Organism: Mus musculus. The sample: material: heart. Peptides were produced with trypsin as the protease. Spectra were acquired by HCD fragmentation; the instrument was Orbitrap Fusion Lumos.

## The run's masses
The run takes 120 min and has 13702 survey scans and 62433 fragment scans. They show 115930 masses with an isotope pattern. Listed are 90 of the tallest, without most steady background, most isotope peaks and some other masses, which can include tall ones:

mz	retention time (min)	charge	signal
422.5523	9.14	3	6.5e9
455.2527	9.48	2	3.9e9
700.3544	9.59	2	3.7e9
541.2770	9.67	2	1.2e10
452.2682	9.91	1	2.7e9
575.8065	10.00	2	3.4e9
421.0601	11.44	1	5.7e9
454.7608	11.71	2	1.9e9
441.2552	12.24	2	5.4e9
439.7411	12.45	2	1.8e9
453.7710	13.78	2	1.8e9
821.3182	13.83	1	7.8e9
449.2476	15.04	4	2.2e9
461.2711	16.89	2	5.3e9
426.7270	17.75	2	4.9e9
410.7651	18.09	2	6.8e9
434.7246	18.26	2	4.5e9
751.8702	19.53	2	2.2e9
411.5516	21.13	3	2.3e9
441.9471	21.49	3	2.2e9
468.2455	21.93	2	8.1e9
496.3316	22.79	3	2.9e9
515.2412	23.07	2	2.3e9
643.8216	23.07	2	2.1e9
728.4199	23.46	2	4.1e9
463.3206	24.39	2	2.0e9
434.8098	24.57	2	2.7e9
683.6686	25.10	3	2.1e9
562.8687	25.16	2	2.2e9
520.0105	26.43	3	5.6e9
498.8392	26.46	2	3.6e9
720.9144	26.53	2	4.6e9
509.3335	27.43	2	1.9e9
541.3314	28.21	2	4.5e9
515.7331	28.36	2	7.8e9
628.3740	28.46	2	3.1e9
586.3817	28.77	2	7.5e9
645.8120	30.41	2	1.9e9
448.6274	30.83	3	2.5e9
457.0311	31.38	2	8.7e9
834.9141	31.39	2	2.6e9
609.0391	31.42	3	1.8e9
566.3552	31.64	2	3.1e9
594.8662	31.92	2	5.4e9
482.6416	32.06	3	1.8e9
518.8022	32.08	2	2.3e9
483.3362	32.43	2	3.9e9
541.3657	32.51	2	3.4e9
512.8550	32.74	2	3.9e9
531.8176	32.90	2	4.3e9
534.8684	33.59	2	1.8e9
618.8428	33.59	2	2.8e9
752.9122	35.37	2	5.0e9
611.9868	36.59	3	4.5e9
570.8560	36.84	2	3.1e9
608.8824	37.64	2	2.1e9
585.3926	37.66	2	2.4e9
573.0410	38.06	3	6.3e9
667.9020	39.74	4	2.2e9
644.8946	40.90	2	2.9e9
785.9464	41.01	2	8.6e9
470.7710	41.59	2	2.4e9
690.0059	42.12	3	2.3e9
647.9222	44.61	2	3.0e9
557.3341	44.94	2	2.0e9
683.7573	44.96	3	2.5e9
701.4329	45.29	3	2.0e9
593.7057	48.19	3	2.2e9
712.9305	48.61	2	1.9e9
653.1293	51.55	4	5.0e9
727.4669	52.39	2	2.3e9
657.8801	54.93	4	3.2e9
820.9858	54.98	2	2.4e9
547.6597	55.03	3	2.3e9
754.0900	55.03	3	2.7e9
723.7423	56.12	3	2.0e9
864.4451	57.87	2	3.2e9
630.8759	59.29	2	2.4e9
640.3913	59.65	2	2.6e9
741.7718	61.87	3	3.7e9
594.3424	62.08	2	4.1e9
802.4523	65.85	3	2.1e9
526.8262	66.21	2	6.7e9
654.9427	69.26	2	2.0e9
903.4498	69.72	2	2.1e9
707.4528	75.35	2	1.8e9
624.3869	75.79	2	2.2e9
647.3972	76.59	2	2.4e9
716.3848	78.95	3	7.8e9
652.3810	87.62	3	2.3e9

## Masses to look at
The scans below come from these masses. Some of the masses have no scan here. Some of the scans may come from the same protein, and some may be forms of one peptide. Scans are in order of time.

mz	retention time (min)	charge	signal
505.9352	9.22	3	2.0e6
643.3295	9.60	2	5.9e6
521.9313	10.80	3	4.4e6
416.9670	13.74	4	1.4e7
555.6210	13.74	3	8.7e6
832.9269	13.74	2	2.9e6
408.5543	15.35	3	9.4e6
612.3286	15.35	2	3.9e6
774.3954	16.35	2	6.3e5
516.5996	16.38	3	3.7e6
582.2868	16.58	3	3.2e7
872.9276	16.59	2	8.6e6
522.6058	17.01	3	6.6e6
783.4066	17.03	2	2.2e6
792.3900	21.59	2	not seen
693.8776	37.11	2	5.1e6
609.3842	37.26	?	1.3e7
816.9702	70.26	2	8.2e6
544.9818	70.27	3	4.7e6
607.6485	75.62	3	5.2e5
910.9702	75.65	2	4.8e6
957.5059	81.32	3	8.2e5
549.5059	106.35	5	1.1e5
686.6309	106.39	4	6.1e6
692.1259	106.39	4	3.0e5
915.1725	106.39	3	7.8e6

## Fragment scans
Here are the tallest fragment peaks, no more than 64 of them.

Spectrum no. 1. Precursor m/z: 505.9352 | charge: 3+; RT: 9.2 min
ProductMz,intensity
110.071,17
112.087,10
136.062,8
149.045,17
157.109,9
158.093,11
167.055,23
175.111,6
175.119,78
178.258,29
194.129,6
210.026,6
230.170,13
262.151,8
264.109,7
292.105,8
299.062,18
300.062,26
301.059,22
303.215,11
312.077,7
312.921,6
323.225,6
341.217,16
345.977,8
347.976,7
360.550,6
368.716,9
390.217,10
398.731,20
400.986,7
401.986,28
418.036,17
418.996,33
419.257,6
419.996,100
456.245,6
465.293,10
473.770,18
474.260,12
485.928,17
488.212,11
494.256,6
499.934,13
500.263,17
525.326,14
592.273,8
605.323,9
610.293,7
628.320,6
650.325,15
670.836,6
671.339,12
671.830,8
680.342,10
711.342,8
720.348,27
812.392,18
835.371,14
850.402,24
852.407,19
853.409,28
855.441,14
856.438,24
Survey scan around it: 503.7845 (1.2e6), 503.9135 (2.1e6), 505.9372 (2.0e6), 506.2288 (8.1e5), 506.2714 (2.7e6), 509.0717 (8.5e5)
Peak assignments: 175.119 = y1 +R, 525.326 = y4 +PPR, 341.217 = y5++ +R, 398.731 = y6++ +D, 456.245 = y7++ +D, 419.257 = b1 +(+304.21)-N, 605.323 = b3 +AD, 720.348 = b4 +D, 835.371 = b5 +D, 671.339 = b9++, 157.109 = y1-H2O, 158.093 = y1-NH3, 390.217 = y6-NH3++, 499.934 = p-H2O+++, 500.263 = p-NH3+++, 112.087 = R-NH3 immonium
Plausible peptides:
- (+304.21)-NADDDRPPRR (prob. 99%)
Protein: Eukaryotic translation initiation factor 3 subunit A (Eif3a, P23116)

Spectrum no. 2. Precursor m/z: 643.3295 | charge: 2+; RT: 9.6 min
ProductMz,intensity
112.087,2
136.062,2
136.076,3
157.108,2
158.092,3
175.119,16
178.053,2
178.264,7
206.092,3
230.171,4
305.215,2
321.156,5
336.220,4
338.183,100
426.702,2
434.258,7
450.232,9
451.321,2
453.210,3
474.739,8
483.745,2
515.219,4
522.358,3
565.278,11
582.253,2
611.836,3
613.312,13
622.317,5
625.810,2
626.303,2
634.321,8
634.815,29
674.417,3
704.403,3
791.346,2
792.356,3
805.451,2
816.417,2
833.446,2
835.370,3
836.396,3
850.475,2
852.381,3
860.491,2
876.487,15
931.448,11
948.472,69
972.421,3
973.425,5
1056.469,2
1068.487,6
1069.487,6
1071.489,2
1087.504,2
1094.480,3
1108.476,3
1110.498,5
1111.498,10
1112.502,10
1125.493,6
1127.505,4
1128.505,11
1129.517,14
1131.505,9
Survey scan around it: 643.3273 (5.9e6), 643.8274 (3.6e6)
Peak assignments: 175.119 = y1 +R, 338.183 = y2 +Y, 453.210 = y3 +D, 582.253 = y4 +E, 426.702 = y6++ +NR, 434.258 = b1 +(+304.21)-E, 704.403 = b3 +NR, 833.446 = b4 +E, 948.472 = b5 +D, 474.739 = b5++, 157.108 = y1-H2O, 158.092 = y1-NH3, 321.156 = y2-NH3, 835.370 = y6-NH3, 816.417 = b4-NH3, 931.448 = b5-NH3, 805.451 = a4, 634.321 = p-H2O++, 634.815 = p-NH3++, 515.219 = internal-NRED, 112.087 = R-NH3 immonium, 136.076 = Y immonium, 305.215 = cleaved tag
Plausible peptides:
- (+304.21)-ENREDYR (prob. 75%)

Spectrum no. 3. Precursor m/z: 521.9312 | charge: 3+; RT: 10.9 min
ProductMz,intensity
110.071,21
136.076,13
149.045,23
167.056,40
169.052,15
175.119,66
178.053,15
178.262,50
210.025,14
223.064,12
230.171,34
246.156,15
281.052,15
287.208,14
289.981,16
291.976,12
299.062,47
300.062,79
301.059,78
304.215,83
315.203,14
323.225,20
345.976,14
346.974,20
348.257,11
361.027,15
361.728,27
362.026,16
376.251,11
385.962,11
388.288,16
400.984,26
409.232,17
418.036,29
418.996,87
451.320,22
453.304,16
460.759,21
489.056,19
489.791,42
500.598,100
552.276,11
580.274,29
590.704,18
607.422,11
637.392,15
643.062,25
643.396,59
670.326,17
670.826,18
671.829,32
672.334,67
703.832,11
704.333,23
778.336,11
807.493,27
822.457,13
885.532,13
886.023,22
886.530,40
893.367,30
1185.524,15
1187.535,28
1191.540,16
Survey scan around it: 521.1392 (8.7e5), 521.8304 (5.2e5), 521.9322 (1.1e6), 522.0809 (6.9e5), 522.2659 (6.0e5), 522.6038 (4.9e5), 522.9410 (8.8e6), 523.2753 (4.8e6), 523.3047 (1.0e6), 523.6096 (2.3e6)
Peak assignments: 175.119 = y1 +R, 607.422 = y2 +K(+304.21), 304.215 = y2++, 361.728 = y3++ +D, 580.274 = b2 +(+304.21)-C(+57.02)D, 778.336 = b4-CH4SO, 893.367 = b5-CH4SO, 552.276 = a2, 500.598 = p-CH4SO+++
Plausible peptides:
- (+304.21)-C(+57.02)DM(+15.99)DDK(+304.21)R (prob. 90%)
Protein: Ras-related protein Rab-10 (Rab10, P61027)

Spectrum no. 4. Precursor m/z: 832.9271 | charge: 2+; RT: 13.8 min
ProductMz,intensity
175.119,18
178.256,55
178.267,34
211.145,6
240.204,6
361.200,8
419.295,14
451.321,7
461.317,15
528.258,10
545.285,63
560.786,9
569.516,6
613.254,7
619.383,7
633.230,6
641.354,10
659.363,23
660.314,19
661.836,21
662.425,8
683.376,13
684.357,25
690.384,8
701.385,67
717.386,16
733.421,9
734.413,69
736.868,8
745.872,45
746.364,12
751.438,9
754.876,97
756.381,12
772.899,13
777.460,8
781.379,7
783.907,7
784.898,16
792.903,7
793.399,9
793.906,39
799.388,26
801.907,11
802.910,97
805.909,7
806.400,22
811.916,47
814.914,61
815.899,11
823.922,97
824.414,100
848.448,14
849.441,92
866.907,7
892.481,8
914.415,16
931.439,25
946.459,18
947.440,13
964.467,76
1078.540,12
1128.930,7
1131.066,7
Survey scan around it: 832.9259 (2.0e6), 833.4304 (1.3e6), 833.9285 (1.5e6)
Peak assignments: 175.119 = y1 +R, 361.200 = y2 +W, 545.285 = y4 +PS, 701.385 = y5 +R, 931.439 = y7 +DD, 461.317 = b1 +(+304.21)-R, 619.383 = b3 +GT, 734.413 = b4 +D, 849.441 = b5 +D, 964.467 = b6 +D, 560.786 = b7++ +R, 745.872 = b10++ +PSW, 528.258 = y4-NH3, 683.376 = y5-H2O, 684.357 = y5-NH3, 799.388 = y6-NH3, 914.415 = y7-NH3, 717.386 = b4-NH3, 946.459 = b6-H2O, 947.440 = b6-NH3, 736.868 = b10-H2O++, 823.922 = p-H2O++, 824.414 = p-NH3++
Plausible peptides:
- (+304.21)-RGTDDDRPSWR (prob. 99%)
Protein: Eukaryotic translation initiation factor 3 subunit A (Eif3a, P23116)

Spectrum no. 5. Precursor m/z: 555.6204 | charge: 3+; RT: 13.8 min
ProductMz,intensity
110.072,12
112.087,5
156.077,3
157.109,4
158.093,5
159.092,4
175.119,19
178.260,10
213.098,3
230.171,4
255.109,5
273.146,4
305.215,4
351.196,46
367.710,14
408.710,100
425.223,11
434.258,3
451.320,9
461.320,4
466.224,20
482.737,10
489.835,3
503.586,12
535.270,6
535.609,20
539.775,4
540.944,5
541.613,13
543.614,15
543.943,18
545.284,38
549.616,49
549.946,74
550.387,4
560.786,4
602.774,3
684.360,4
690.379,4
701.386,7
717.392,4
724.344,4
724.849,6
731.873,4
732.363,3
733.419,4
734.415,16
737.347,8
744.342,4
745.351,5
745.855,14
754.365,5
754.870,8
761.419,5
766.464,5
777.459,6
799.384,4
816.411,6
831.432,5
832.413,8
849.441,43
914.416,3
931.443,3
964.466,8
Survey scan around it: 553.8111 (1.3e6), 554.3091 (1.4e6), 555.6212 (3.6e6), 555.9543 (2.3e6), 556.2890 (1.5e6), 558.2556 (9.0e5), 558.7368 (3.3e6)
The same neutral mass as scan 4, at another charge and at about the same time. The peaks in common include that scan's b4, b5, b6, b7++, y1, y4, y5 and y7.
Peak assignments: 175.119 = y1 +R, 545.284 = y4 +PSW, 273.146 = y4++, 701.386 = y5 +R, 351.196 = y5++, 816.411 = y6 +D, 408.710 = y6++, 931.443 = y7 +D, 466.224 = y7++, 602.774 = y10++ +GTD, 461.320 = b1 +(+304.21)-R, 734.415 = b4 +GTD, 367.710 = b4++, 849.441 = b5 +D, 425.223 = b5++, 964.466 = b6 +D, 482.737 = b6++, 560.786 = b7++ +R, 157.109 = y1-H2O, 158.093 = y1-NH3, 684.360 = y5-NH3, 799.384 = y6-NH3, 914.416 = y7-NH3, 717.392 = b4-NH3, 831.432 = b5-H2O, 832.413 = b5-NH3, 549.616 = p-H2O+++, 549.946 = p-NH3+++, 112.087 = R-NH3 immonium, 159.092 = W immonium, 305.215 = cleaved tag
Plausible peptides:
- (+304.21)-RGTDDDRPSWR (prob. 99%)
Protein: Eukaryotic translation initiation factor 3 subunit A (Eif3a, P23116)

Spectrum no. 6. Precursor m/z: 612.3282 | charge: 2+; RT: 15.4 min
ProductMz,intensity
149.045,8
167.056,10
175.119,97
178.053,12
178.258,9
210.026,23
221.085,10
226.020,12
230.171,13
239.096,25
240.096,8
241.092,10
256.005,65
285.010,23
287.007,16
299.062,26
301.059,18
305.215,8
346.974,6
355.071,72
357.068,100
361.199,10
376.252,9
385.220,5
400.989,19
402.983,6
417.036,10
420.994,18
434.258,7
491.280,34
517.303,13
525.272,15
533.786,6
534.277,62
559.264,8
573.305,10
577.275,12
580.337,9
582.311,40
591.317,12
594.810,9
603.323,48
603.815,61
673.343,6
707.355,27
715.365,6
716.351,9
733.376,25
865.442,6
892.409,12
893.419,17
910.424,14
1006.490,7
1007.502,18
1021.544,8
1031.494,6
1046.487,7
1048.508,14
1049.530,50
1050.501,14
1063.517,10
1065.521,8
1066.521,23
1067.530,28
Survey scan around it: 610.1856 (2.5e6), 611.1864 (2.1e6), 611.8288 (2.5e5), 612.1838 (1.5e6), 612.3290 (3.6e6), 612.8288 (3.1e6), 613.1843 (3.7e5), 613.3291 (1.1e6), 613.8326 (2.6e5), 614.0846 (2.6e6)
Peak assignments: 175.119 = y1 +R, 517.303 = y3 +WR, 733.376 = y5 +SE, 376.252 = b1 +(+304.21)-A, 491.280 = b2 +D, 707.355 = b4 +SE, 1049.530 = b6 +WR, 525.272 = b6++, 715.365 = y5-H2O, 716.351 = y5-NH3, 1021.544 = a6, 603.323 = p-H2O++, 603.815 = p-NH3++, 559.264 = internal-SEWR, 305.215 = cleaved tag
Plausible peptides:
- (+304.21)-ADSEWRR (prob. 95%)
Protein: Eukaryotic translation initiation factor 3 subunit A (Eif3a, P23116) (or a close relative)

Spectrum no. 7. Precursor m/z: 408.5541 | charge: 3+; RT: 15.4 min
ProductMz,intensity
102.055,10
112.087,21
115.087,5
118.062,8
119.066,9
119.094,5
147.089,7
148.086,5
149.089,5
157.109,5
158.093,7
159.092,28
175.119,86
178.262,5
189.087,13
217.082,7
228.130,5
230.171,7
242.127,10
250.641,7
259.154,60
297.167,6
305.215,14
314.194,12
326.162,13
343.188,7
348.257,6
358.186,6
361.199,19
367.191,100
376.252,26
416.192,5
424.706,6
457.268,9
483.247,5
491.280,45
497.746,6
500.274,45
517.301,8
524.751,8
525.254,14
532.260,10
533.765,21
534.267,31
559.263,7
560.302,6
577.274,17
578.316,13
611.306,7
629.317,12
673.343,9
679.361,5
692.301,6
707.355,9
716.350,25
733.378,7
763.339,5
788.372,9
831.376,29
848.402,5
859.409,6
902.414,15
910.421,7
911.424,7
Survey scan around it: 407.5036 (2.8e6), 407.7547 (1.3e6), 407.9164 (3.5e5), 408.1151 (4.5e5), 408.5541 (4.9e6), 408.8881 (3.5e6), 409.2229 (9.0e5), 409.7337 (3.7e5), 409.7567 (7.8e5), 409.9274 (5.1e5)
Same neutral mass as scan 6, at another charge and at about the same time. The peaks in common include that scan's b1, b2, b4, y1, y3 and y5.
Peak assignments: 175.119 = y1 +R, 517.301 = y3 +WR, 259.154 = y3++, 733.378 = y5 +SE, 367.191 = y5++, 848.402 = y6 +D, 424.706 = y6++, 376.252 = b1 +(+304.21)-A, 491.280 = b2 +D, 578.316 = b3 +S, 707.355 = b4 +E, 157.109 = y1-H2O, 158.093 = y1-NH3, 314.194 = y2-NH3, 500.274 = y3-NH3, 250.641 = y3-NH3++, 629.317 = y4-NH3, 716.350 = y5-NH3, 358.186 = y5-H2O++, 831.376 = y6-NH3, 416.192 = y6-NH3++, 560.302 = b3-H2O, 348.257 = a1, 679.361 = a4, 189.087 = internal-SE-CO, 217.082 = internal-SE, 343.188 = internal-WR, 559.263 = internal-SEWR, 102.055 = E immonium, 112.087 = R-NH3 immonium, 159.092 = W immonium, 305.215 = cleaved tag
Plausible peptides:
- (+304.21)-ADSEWRR (prob. 99%)
Protein: Eukaryotic translation initiation factor 3 subunit A (Eif3a, P23116) (or a close relative)

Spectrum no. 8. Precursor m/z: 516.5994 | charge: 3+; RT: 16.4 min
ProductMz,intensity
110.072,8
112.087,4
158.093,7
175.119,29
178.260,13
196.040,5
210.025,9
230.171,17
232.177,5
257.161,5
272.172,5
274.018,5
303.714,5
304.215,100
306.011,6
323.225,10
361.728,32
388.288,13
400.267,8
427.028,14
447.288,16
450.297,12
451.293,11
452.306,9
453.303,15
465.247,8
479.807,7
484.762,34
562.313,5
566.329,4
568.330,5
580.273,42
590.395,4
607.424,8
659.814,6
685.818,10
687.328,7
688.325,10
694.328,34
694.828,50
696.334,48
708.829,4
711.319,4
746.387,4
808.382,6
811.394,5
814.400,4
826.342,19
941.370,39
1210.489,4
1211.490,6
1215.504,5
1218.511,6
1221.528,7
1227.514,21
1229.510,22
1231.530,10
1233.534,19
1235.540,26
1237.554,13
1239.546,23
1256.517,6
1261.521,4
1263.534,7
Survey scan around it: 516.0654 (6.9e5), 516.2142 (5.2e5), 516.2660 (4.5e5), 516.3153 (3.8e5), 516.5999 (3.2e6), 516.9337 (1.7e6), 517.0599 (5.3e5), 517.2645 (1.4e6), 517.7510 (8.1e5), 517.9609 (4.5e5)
Against scan 3, this peptide measures about 16.00 Da lighter. Recurring here: scan 3's b2, y1, y2, y2++ and y3++.
Peak assignments: 175.119 = y1 +R, 607.424 = y2 +K(+304.21), 304.215 = y2++, 361.728 = y3++ +D, 484.762 = y5++ +MD, 465.247 = b1 +(+304.21)-C(+57.02), 580.273 = b2 +D, 711.319 = b3 +M, 826.342 = b4 +D, 941.370 = b5 +D, 158.093 = y1-NH3, 590.395 = y2-NH3, 112.087 = R-NH3 immonium
Plausible peptides:
- (+304.21)-C(+57.02)DMDDK(+304.21)R (prob. 99%)
Protein: Ras-related protein Rab-10 (Rab10, P61027)

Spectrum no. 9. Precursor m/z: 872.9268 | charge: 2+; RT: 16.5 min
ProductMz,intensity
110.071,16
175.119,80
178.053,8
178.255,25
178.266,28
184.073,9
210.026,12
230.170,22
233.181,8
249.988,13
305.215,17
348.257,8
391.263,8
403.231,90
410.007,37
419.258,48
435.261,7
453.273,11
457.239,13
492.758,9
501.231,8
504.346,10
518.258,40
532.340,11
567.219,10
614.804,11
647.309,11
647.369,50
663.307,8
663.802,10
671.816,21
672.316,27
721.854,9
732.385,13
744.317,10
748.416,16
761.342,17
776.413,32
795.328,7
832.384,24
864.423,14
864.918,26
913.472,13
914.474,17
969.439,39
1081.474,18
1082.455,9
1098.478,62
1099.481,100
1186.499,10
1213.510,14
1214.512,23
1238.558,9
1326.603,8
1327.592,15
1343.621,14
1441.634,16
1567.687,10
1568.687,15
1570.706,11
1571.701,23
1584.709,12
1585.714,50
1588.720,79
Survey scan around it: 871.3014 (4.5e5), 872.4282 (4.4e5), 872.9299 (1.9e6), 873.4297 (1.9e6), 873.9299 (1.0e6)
Peak assignments: 175.119 = y1 +R, 403.231 = y3 +VE, 518.258 = y4 +D, 761.342 = y6 +NE, 832.384 = y7 +A, 969.439 = y8 +H, 1098.478 = y9 +E, 1213.510 = y10 +D, 1326.603 = y11 +I, 663.802 = y11++, 419.258 = b1 +(+304.21)-N, 532.340 = b2 +I, 647.369 = b3 +D, 776.413 = b4 +E, 913.472 = b5 +H, 492.758 = b6++ +A, 671.816 = b9++ +NED, 501.231 = y4-NH3, 744.317 = y6-NH3, 663.307 = b9-NH3++, 391.263 = a1, 504.346 = a2, 748.416 = a4, 110.071 = H immonium, 305.215 = cleaved tag, 672.316 = b9++ iso1
Plausible peptides:
- (+304.21)-NIDEHANEDVER (prob. 99%)
Protein: Ras-related protein Rab-10 (Rab10, P61027)

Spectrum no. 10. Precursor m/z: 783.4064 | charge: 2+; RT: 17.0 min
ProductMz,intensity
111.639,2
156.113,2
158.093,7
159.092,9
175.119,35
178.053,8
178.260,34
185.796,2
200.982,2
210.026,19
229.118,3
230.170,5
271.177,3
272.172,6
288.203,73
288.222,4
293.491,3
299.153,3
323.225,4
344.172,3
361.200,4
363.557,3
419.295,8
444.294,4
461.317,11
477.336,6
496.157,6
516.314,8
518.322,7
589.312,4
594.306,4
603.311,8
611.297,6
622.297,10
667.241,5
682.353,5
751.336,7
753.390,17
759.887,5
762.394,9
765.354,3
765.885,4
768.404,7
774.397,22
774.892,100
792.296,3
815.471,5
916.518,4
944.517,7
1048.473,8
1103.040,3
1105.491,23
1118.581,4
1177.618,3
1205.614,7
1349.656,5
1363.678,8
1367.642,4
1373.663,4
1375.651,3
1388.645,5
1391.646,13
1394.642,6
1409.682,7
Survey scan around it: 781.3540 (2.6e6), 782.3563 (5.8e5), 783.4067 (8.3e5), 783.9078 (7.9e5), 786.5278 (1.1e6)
Peak assignments: 175.119 = y1 +R, 361.200 = y2 +W, 622.297 = y5 +SSS, 751.336 = y6 +E, 1048.473 = y9 +PAE, 1105.491 = y10 +G, 461.317 = b1 +(+304.21)-R, 815.471 = b5, 944.517 = b6 +E, 1118.581 = b8 +SS, 1205.614 = b9 +S, 603.311 = b9++, 158.093 = y1-NH3, 344.172 = y2-NH3, 594.306 = b9-H2O++, 916.518 = a6, 1177.618 = a9, 774.397 = p-H2O++, 774.892 = p-NH3++, 159.092 = W immonium
Plausible peptides:
- (+304.21)-RGPAEESSSWR (prob. 99%)
Protein: Eukaryotic translation initiation factor 3 subunit A (Eif3a, P23116)

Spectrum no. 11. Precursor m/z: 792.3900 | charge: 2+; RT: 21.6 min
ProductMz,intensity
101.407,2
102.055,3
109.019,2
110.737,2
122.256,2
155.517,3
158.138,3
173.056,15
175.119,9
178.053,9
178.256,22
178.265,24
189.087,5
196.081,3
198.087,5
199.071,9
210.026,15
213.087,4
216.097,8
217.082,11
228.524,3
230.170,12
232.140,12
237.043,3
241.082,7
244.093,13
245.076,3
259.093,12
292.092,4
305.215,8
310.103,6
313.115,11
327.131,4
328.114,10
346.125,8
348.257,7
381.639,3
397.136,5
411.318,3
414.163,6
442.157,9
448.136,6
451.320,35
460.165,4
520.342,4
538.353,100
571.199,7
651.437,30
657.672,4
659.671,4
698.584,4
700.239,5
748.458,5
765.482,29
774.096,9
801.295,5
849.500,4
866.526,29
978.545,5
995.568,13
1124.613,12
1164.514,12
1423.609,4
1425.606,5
Peak assignments: 451.320 = y1 +K(+304.21), 538.353 = y2 +S, 651.437 = y3 +L, 765.482 = y4 +N, 866.526 = y5 +T, 995.568 = y6 +E, 1124.613 = y7 +E, 173.056 = b2 +DG, 244.093 = b3 +A, 460.165 = b5 +SE, 520.342 = y2-H2O, 748.458 = y4-NH3, 849.500 = y5-NH3, 978.545 = y6-NH3, 313.115 = b4-H2O, 442.157 = b5-H2O, 571.199 = b6-H2O, 700.239 = b7-H2O, 801.295 = b8-H2O, 216.097 = a3, 189.087 = internal-SE-CO, 199.071 = internal-SE-H2O, 217.082 = internal-SE, 241.082 = internal-EE-H2O, 259.093 = internal-EE, 328.114 = internal-SEE-H2O, 346.125 = internal-SEE, 102.055 = E immonium, 305.215 = cleaved tag
Plausible peptides:
- DGASEEETNLSK(+304.21) (prob. 99%)
Protein: Carboxylesterase 1D (Ces1d, Q8VCT4)

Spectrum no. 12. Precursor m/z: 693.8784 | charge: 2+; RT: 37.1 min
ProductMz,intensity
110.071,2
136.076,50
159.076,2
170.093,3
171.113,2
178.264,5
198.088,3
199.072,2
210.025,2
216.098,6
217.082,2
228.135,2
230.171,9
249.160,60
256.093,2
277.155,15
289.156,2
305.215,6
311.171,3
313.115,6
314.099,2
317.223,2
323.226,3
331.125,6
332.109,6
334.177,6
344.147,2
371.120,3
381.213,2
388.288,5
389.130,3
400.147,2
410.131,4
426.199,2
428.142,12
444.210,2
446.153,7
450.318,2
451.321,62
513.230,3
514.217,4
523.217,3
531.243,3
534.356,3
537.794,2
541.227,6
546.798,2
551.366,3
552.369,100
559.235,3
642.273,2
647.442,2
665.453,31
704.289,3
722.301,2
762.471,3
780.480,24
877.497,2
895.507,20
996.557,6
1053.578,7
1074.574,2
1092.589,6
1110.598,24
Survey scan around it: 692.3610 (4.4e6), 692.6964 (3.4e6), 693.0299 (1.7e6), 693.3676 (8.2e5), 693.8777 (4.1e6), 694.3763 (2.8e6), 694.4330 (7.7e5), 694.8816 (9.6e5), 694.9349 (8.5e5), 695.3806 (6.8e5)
Peak assignments: 451.321 = y1 +K(+304.21), 552.369 = y2 +T, 665.453 = y3 +L, 780.480 = y4 +D, 895.507 = y5 +D, 996.557 = y6 +T, 1053.578 = y7 +G, 1110.598 = y8 +G, 277.155 = b2 +YL, 334.177 = b3 +G, 722.301 = b7, 534.356 = y2-H2O, 647.442 = y3-H2O, 762.471 = y4-H2O, 877.497 = y5-H2O, 1092.589 = y8-H2O, 546.798 = y8-H2O++, 704.289 = b7-H2O, 249.160 = a2, 159.076 = internal-GT, 171.113 = internal-LG, 198.088 = internal-GGT-H2O, 199.072 = internal-TD-H2O, 216.098 = internal-GGT, 217.082 = internal-TD, 228.135 = internal-LGG, 314.099 = internal-TDD-H2O, 331.125 = internal-GGTD, 332.109 = internal-TDD, 344.147 = internal-DDL, 389.130 = internal-GTDD, 136.076 = Y immonium, 305.215 = cleaved tag
Plausible peptides:
- YLGGTDDLTK(+304.21) (prob. 99%)
Protein: Carboxylesterase 1D (Ces1d, Q8VCT4)

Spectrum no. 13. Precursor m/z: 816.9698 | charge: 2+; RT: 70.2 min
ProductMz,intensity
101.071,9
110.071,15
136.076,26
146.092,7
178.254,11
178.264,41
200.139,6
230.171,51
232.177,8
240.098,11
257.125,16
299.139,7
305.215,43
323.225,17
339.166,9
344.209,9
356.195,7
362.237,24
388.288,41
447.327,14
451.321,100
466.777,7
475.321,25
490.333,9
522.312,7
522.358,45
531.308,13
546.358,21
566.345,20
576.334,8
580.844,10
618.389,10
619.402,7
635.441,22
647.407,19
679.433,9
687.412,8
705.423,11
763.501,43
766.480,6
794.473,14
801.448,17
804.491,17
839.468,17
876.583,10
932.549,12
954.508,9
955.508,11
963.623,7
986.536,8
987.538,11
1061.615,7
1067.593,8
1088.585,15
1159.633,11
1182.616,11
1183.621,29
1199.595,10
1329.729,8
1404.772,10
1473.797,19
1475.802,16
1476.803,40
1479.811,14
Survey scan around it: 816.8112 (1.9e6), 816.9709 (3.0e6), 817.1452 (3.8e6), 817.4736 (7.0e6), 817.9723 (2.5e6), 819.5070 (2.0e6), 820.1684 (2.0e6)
Peak assignments: 451.321 = y1 +K(+304.21), 566.345 = y2 +D, 679.433 = y3 +L, 839.468 = y4 +C(+57.02), 986.536 = y5 +F, 362.237 = b1 +(+304.21)-G, 475.321 = b2 +L, 546.358 = b3 +A, 647.407 = b4 +T, 794.473 = b5 +F, 954.508 = b6 +C(+57.02), 1067.593 = b7 +L, 1182.616 = b8 +D, 447.327 = a2, 766.480 = a5, 305.215 = cleaved tag
Plausible peptides:
- (+304.21)-GLATFC(+57.02)LDK(+304.21) (prob. 99%)
Protein: Membrane-associated progesterone receptor component 1 (Pgrmc1, O55022) (or a close relative)

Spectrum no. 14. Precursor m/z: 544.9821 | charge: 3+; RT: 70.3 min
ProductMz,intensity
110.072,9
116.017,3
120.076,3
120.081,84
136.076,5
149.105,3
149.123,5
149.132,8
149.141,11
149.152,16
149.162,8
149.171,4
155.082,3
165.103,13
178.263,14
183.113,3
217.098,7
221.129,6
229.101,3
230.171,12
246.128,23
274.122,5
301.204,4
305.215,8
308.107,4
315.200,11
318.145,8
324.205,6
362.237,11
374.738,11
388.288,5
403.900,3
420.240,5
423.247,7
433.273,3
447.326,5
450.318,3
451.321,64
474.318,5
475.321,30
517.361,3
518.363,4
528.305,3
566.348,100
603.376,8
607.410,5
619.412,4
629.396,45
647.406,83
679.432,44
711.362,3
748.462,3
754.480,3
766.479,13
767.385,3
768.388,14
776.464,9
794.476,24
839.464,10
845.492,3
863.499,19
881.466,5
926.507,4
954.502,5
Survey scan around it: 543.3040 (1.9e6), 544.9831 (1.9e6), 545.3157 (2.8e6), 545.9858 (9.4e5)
Same neutral mass as scan 13, in a different charge state and at about the same time. The peaks in common include that scan's b2, b4, b5, b6, y1, y2, y3 and y4.
Peak assignments: 451.321 = y1 +K(+304.21), 566.348 = y2 +D, 679.432 = y3 +L, 839.464 = y4 +C(+57.02), 362.237 = b1 +(+304.21)-G, 475.321 = b2 +L, 647.406 = b4 +AT, 794.476 = b5 +F, 954.502 = b6 +C(+57.02), 629.396 = b4-H2O, 776.464 = b5-H2O, 447.326 = a2, 518.363 = a3, 619.412 = a4, 766.479 = a5, 926.507 = a6, 246.128 = internal-C(+57.02)L-CO, 274.122 = internal-C(+57.02)L, 308.107 = internal-FC(+57.02), 120.081 = F immonium, 305.215 = cleaved tag
Plausible peptides:
- (+304.21)-GLATFC(+57.02)LDK(+304.21) (prob. 99%)
Protein: Membrane-associated progesterone receptor component 1 (Pgrmc1, O55022) (or a close relative)
Probably mixed in: (+304.21)-DYQGLFGVK(+304.21) (3+), giving 607.410 = y3, 711.362 = b3, 754.480 = y4, 768.388 = b4, 881.466 = b5

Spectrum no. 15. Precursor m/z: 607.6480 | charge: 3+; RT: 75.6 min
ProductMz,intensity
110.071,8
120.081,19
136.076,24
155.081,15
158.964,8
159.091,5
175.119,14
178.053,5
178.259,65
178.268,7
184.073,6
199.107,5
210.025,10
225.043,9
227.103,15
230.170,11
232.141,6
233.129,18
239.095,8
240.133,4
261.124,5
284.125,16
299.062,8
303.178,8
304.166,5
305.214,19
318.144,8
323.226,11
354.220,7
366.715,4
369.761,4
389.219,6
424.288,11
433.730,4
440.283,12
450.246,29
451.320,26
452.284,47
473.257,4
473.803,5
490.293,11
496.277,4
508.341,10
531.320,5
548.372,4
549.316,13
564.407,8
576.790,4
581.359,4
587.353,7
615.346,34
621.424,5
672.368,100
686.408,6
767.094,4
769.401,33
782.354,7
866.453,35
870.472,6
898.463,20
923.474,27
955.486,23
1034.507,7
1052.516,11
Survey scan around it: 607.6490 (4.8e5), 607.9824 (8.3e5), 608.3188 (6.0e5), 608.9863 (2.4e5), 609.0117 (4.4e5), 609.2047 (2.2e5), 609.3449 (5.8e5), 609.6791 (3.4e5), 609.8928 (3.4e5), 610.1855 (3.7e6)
Peak assignments: 175.119 = y1 +R, 232.141 = y2 +G, 303.178 = y3 +A, 450.246 = y4 +F, 549.316 = y5 +V, 769.401 = y7 +YG, 866.453 = y8 +P, 433.730 = y8++, 923.474 = y9 +G, 452.284 = b1 +(+304.21)-F, 615.346 = b2 +Y, 672.368 = b3 +G, 898.463 = b5 +PE, 955.486 = b6 +G, 424.288 = a1, 587.353 = a2, 870.472 = a5, 155.081 = internal-GP, 199.107 = internal-PE-CO, 227.103 = internal-PE, 233.129 = internal-PY-CO, 261.124 = internal-PY, 284.125 = internal-GPE, 304.166 = internal-GVF, 318.144 = internal-YGP, 120.081 = F immonium, 136.076 = Y immonium, 305.214 = cleaved tag
Plausible peptides:
- (+304.21)-FYGPEGPYGVFAGR (prob. 99%)
Protein: Membrane-associated progesterone receptor component 1 (Pgrmc1, O55022)

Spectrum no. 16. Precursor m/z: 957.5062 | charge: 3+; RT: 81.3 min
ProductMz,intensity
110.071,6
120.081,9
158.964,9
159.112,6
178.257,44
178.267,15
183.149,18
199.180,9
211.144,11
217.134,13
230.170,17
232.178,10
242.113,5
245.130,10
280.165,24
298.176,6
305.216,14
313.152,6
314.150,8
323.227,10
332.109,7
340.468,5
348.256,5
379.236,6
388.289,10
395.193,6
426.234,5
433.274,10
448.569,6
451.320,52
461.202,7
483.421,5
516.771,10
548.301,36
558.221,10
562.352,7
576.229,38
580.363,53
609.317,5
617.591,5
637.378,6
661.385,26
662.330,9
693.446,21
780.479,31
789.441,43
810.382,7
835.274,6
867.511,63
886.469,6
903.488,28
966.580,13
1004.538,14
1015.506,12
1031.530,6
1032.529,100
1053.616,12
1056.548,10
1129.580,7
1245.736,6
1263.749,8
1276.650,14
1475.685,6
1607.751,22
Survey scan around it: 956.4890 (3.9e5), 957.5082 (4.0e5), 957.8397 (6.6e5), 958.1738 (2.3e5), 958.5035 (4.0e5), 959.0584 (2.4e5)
Peak assignments: 451.320 = y1 +K(+304.21), 580.363 = y2 +E, 693.446 = y3 +L, 780.479 = y4 +S, 867.511 = y5 +S, 966.580 = y6 +V, 1053.616 = y7 +S, 1263.749 = y9 +PL, 433.274 = b1 +(+304.21)-Q, 548.301 = b2 +D, 661.385 = b3 +L, 789.441 = b4 +Q, 903.488 = b5 +N, 1032.529 = b6 +E, 1129.580 = b7 +P, 1276.650 = b8 +F, 1607.751 = b11 +SED, 562.352 = y2-H2O, 1245.736 = y9-H2O, 1015.506 = b6-NH3, 1004.538 = a6, 183.149 = internal-PL-CO, 211.144 = internal-PL, 217.134 = internal-PF-CO, 245.130 = internal-PF, 280.165 = internal-PLS-H2O, 298.176 = internal-PLS, 332.109 = internal-SED, 461.202 = internal-EPFS, 576.229 = internal-PFSED, 120.081 = F immonium, 305.216 = cleaved tag
Plausible peptides:
- (+304.21)-QDLQNEPFSEDPLSVSSLEK(+304.21) (prob. 99%)
Protein: Serine/threonine-protein kinase LMTK2 (Lmtk2, Q3TYD6)

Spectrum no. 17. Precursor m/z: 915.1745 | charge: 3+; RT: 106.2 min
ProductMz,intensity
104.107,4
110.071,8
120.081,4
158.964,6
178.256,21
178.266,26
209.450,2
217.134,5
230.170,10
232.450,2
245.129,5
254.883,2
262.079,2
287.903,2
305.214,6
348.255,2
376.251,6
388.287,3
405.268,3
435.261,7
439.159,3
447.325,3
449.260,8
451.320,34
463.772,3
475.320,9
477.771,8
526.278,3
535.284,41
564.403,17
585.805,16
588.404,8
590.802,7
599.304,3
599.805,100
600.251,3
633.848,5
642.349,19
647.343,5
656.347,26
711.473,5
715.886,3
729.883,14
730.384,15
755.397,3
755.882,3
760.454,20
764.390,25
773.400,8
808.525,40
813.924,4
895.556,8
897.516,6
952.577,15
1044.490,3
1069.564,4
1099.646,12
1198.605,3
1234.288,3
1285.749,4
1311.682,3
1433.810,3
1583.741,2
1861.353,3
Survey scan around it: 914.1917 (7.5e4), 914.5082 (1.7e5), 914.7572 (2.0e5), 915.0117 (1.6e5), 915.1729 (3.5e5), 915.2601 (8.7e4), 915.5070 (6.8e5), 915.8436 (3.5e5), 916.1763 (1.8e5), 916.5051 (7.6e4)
Peak assignments: 451.320 = y1 +K(+304.21), 564.403 = y2 +L, 711.473 = y3 +F, 808.525 = y4 +P, 895.556 = y5 +S, 952.577 = y6 +G, 1099.646 = y7 +F, 1285.749 = y9 +SV, 376.251 = b1 +(+304.21)-A, 475.320 = b2 +V, 588.404 = b3 +I, 760.454 = b5 +GD, 897.516 = b6 +H, 449.260 = b6++, 477.771 = b7++ +G, 1069.564 = b8 +D, 535.284 = b8++, 1198.605 = b9 +E, 599.805 = b9++, 1311.682 = b10 +I, 656.347 = b10++, 729.883 = b11++ +F, 773.400 = b12++ +S, 526.278 = b8-H2O++, 590.802 = b9-H2O++, 647.343 = b10-H2O++, 764.390 = b12-H2O++, 813.924 = b13-H2O++, 348.255 = a1, 447.325 = a2, 217.134 = internal-PF-CO, 245.129 = internal-PF, 439.159 = internal-HGDE, 110.071 = H immonium, 120.081 = F immonium, 305.214 = cleaved tag, 730.384 = b11++ iso1
Plausible peptides:
- (+304.21)-AVIGDHGDEIFSVFGSPFLK(+304.21) (prob. 99%)
Protein: Carboxylesterase 1D (Ces1d, Q8VCT4)

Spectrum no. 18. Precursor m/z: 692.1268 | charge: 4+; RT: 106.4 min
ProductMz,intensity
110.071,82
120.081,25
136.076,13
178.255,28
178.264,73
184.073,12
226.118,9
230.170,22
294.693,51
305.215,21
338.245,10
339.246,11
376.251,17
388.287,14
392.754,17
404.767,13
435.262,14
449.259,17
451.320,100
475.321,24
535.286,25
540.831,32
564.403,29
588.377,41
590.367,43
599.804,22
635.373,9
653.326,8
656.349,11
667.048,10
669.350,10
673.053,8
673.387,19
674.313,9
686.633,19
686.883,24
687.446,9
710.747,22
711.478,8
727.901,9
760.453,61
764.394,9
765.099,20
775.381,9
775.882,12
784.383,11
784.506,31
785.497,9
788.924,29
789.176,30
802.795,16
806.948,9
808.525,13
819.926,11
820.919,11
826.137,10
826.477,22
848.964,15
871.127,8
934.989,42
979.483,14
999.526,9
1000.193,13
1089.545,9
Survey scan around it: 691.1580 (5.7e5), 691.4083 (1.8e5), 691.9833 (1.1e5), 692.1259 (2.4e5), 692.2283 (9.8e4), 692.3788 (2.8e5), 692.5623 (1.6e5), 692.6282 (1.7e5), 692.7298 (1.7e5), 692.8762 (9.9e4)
Peak assignments: none made
Plausible peptides: unassigned

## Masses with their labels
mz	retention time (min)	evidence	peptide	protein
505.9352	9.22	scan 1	(+304.21)-NADDDRPPRR	Eif3a
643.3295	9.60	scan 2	(+304.21)-ENREDYR (uncertain)	-
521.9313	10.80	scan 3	(+304.21)-C(+57.02)DM(+15.99)DDK(+304.21)R	Rab10
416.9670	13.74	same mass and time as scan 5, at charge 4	(+304.21)-RGTDDDRPSWR	Eif3a
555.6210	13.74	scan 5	(+304.21)-RGTDDDRPSWR	Eif3a
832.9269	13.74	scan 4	(+304.21)-RGTDDDRPSWR	Eif3a
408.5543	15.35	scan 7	(+304.21)-ADSEWRR	Eif3a (or a close relative)
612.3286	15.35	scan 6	(+304.21)-ADSEWRR	Eif3a (or a close relative)
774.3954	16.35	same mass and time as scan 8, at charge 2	(+304.21)-C(+57.02)DMDDK(+304.21)R	Rab10
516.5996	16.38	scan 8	(+304.21)-C(+57.02)DMDDK(+304.21)R	Rab10
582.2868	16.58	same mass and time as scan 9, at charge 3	(+304.21)-NIDEHANEDVER	Rab10
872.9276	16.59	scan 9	(+304.21)-NIDEHANEDVER	Rab10
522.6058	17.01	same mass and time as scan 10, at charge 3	(+304.21)-RGPAEESSSWR	Eif3a
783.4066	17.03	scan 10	(+304.21)-RGPAEESSSWR	Eif3a
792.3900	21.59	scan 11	DGASEEETNLSK(+304.21)	Ces1d
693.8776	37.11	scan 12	YLGGTDDLTK(+304.21)	Ces1d
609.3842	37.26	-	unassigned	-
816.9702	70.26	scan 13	(+304.21)-GLATFC(+57.02)LDK(+304.21)	Pgrmc1 (or a close relative)
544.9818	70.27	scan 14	(+304.21)-GLATFC(+57.02)LDK(+304.21)	Pgrmc1 (or a close relative)
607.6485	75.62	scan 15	(+304.21)-FYGPEGPYGVFAGR	Pgrmc1
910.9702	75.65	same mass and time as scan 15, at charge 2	(+304.21)-FYGPEGPYGVFAGR	Pgrmc1
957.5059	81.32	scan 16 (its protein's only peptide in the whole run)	(+304.21)-QDLQNEPFSEDPLSVSSLEK(+304.21)	Lmtk2 (rests on one peptide)
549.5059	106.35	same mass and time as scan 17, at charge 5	(+304.21)-AVIGDHGDEIFSVFGSPFLK(+304.21)	Ces1d
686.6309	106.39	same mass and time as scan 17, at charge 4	(+304.21)-AVIGDHGDEIFSVFGSPFLK(+304.21)	Ces1d
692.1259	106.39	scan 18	unassigned	-
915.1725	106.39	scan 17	(+304.21)-AVIGDHGDEIFSVFGSPFLK(+304.21)	Ces1d

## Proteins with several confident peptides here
- Scans 1, 4, 5, 6, 7 and 10: 4 peptides of Eukaryotic translation initiation factor 3 subunit A (Eif3a, P23116). These scans cover residues 905-911, 980-1000 and 1211-1221 of its 1344 residues. 1 of the peptides could also come from a close relative.
- Scans 3, 8 and 9: 2 peptides of Ras-related protein Rab-10 (Rab10, P61027). These scans cover residues 106-117 and 124-130 of its 200 residues.
- Scans 11, 12 and 17: 3 peptides of Carboxylesterase 1D (Ces1d, Q8VCT4). These scans cover residues 401-410 and 461-492 of its 565 residues.
- Scans 13, 14 and 15: 2 peptides of Membrane-associated progesterone receptor component 1 (Pgrmc1, O55022). These scans cover residues 106-119 and 124-132 of its 195 residues. 1 of the peptides could also come from a close relative.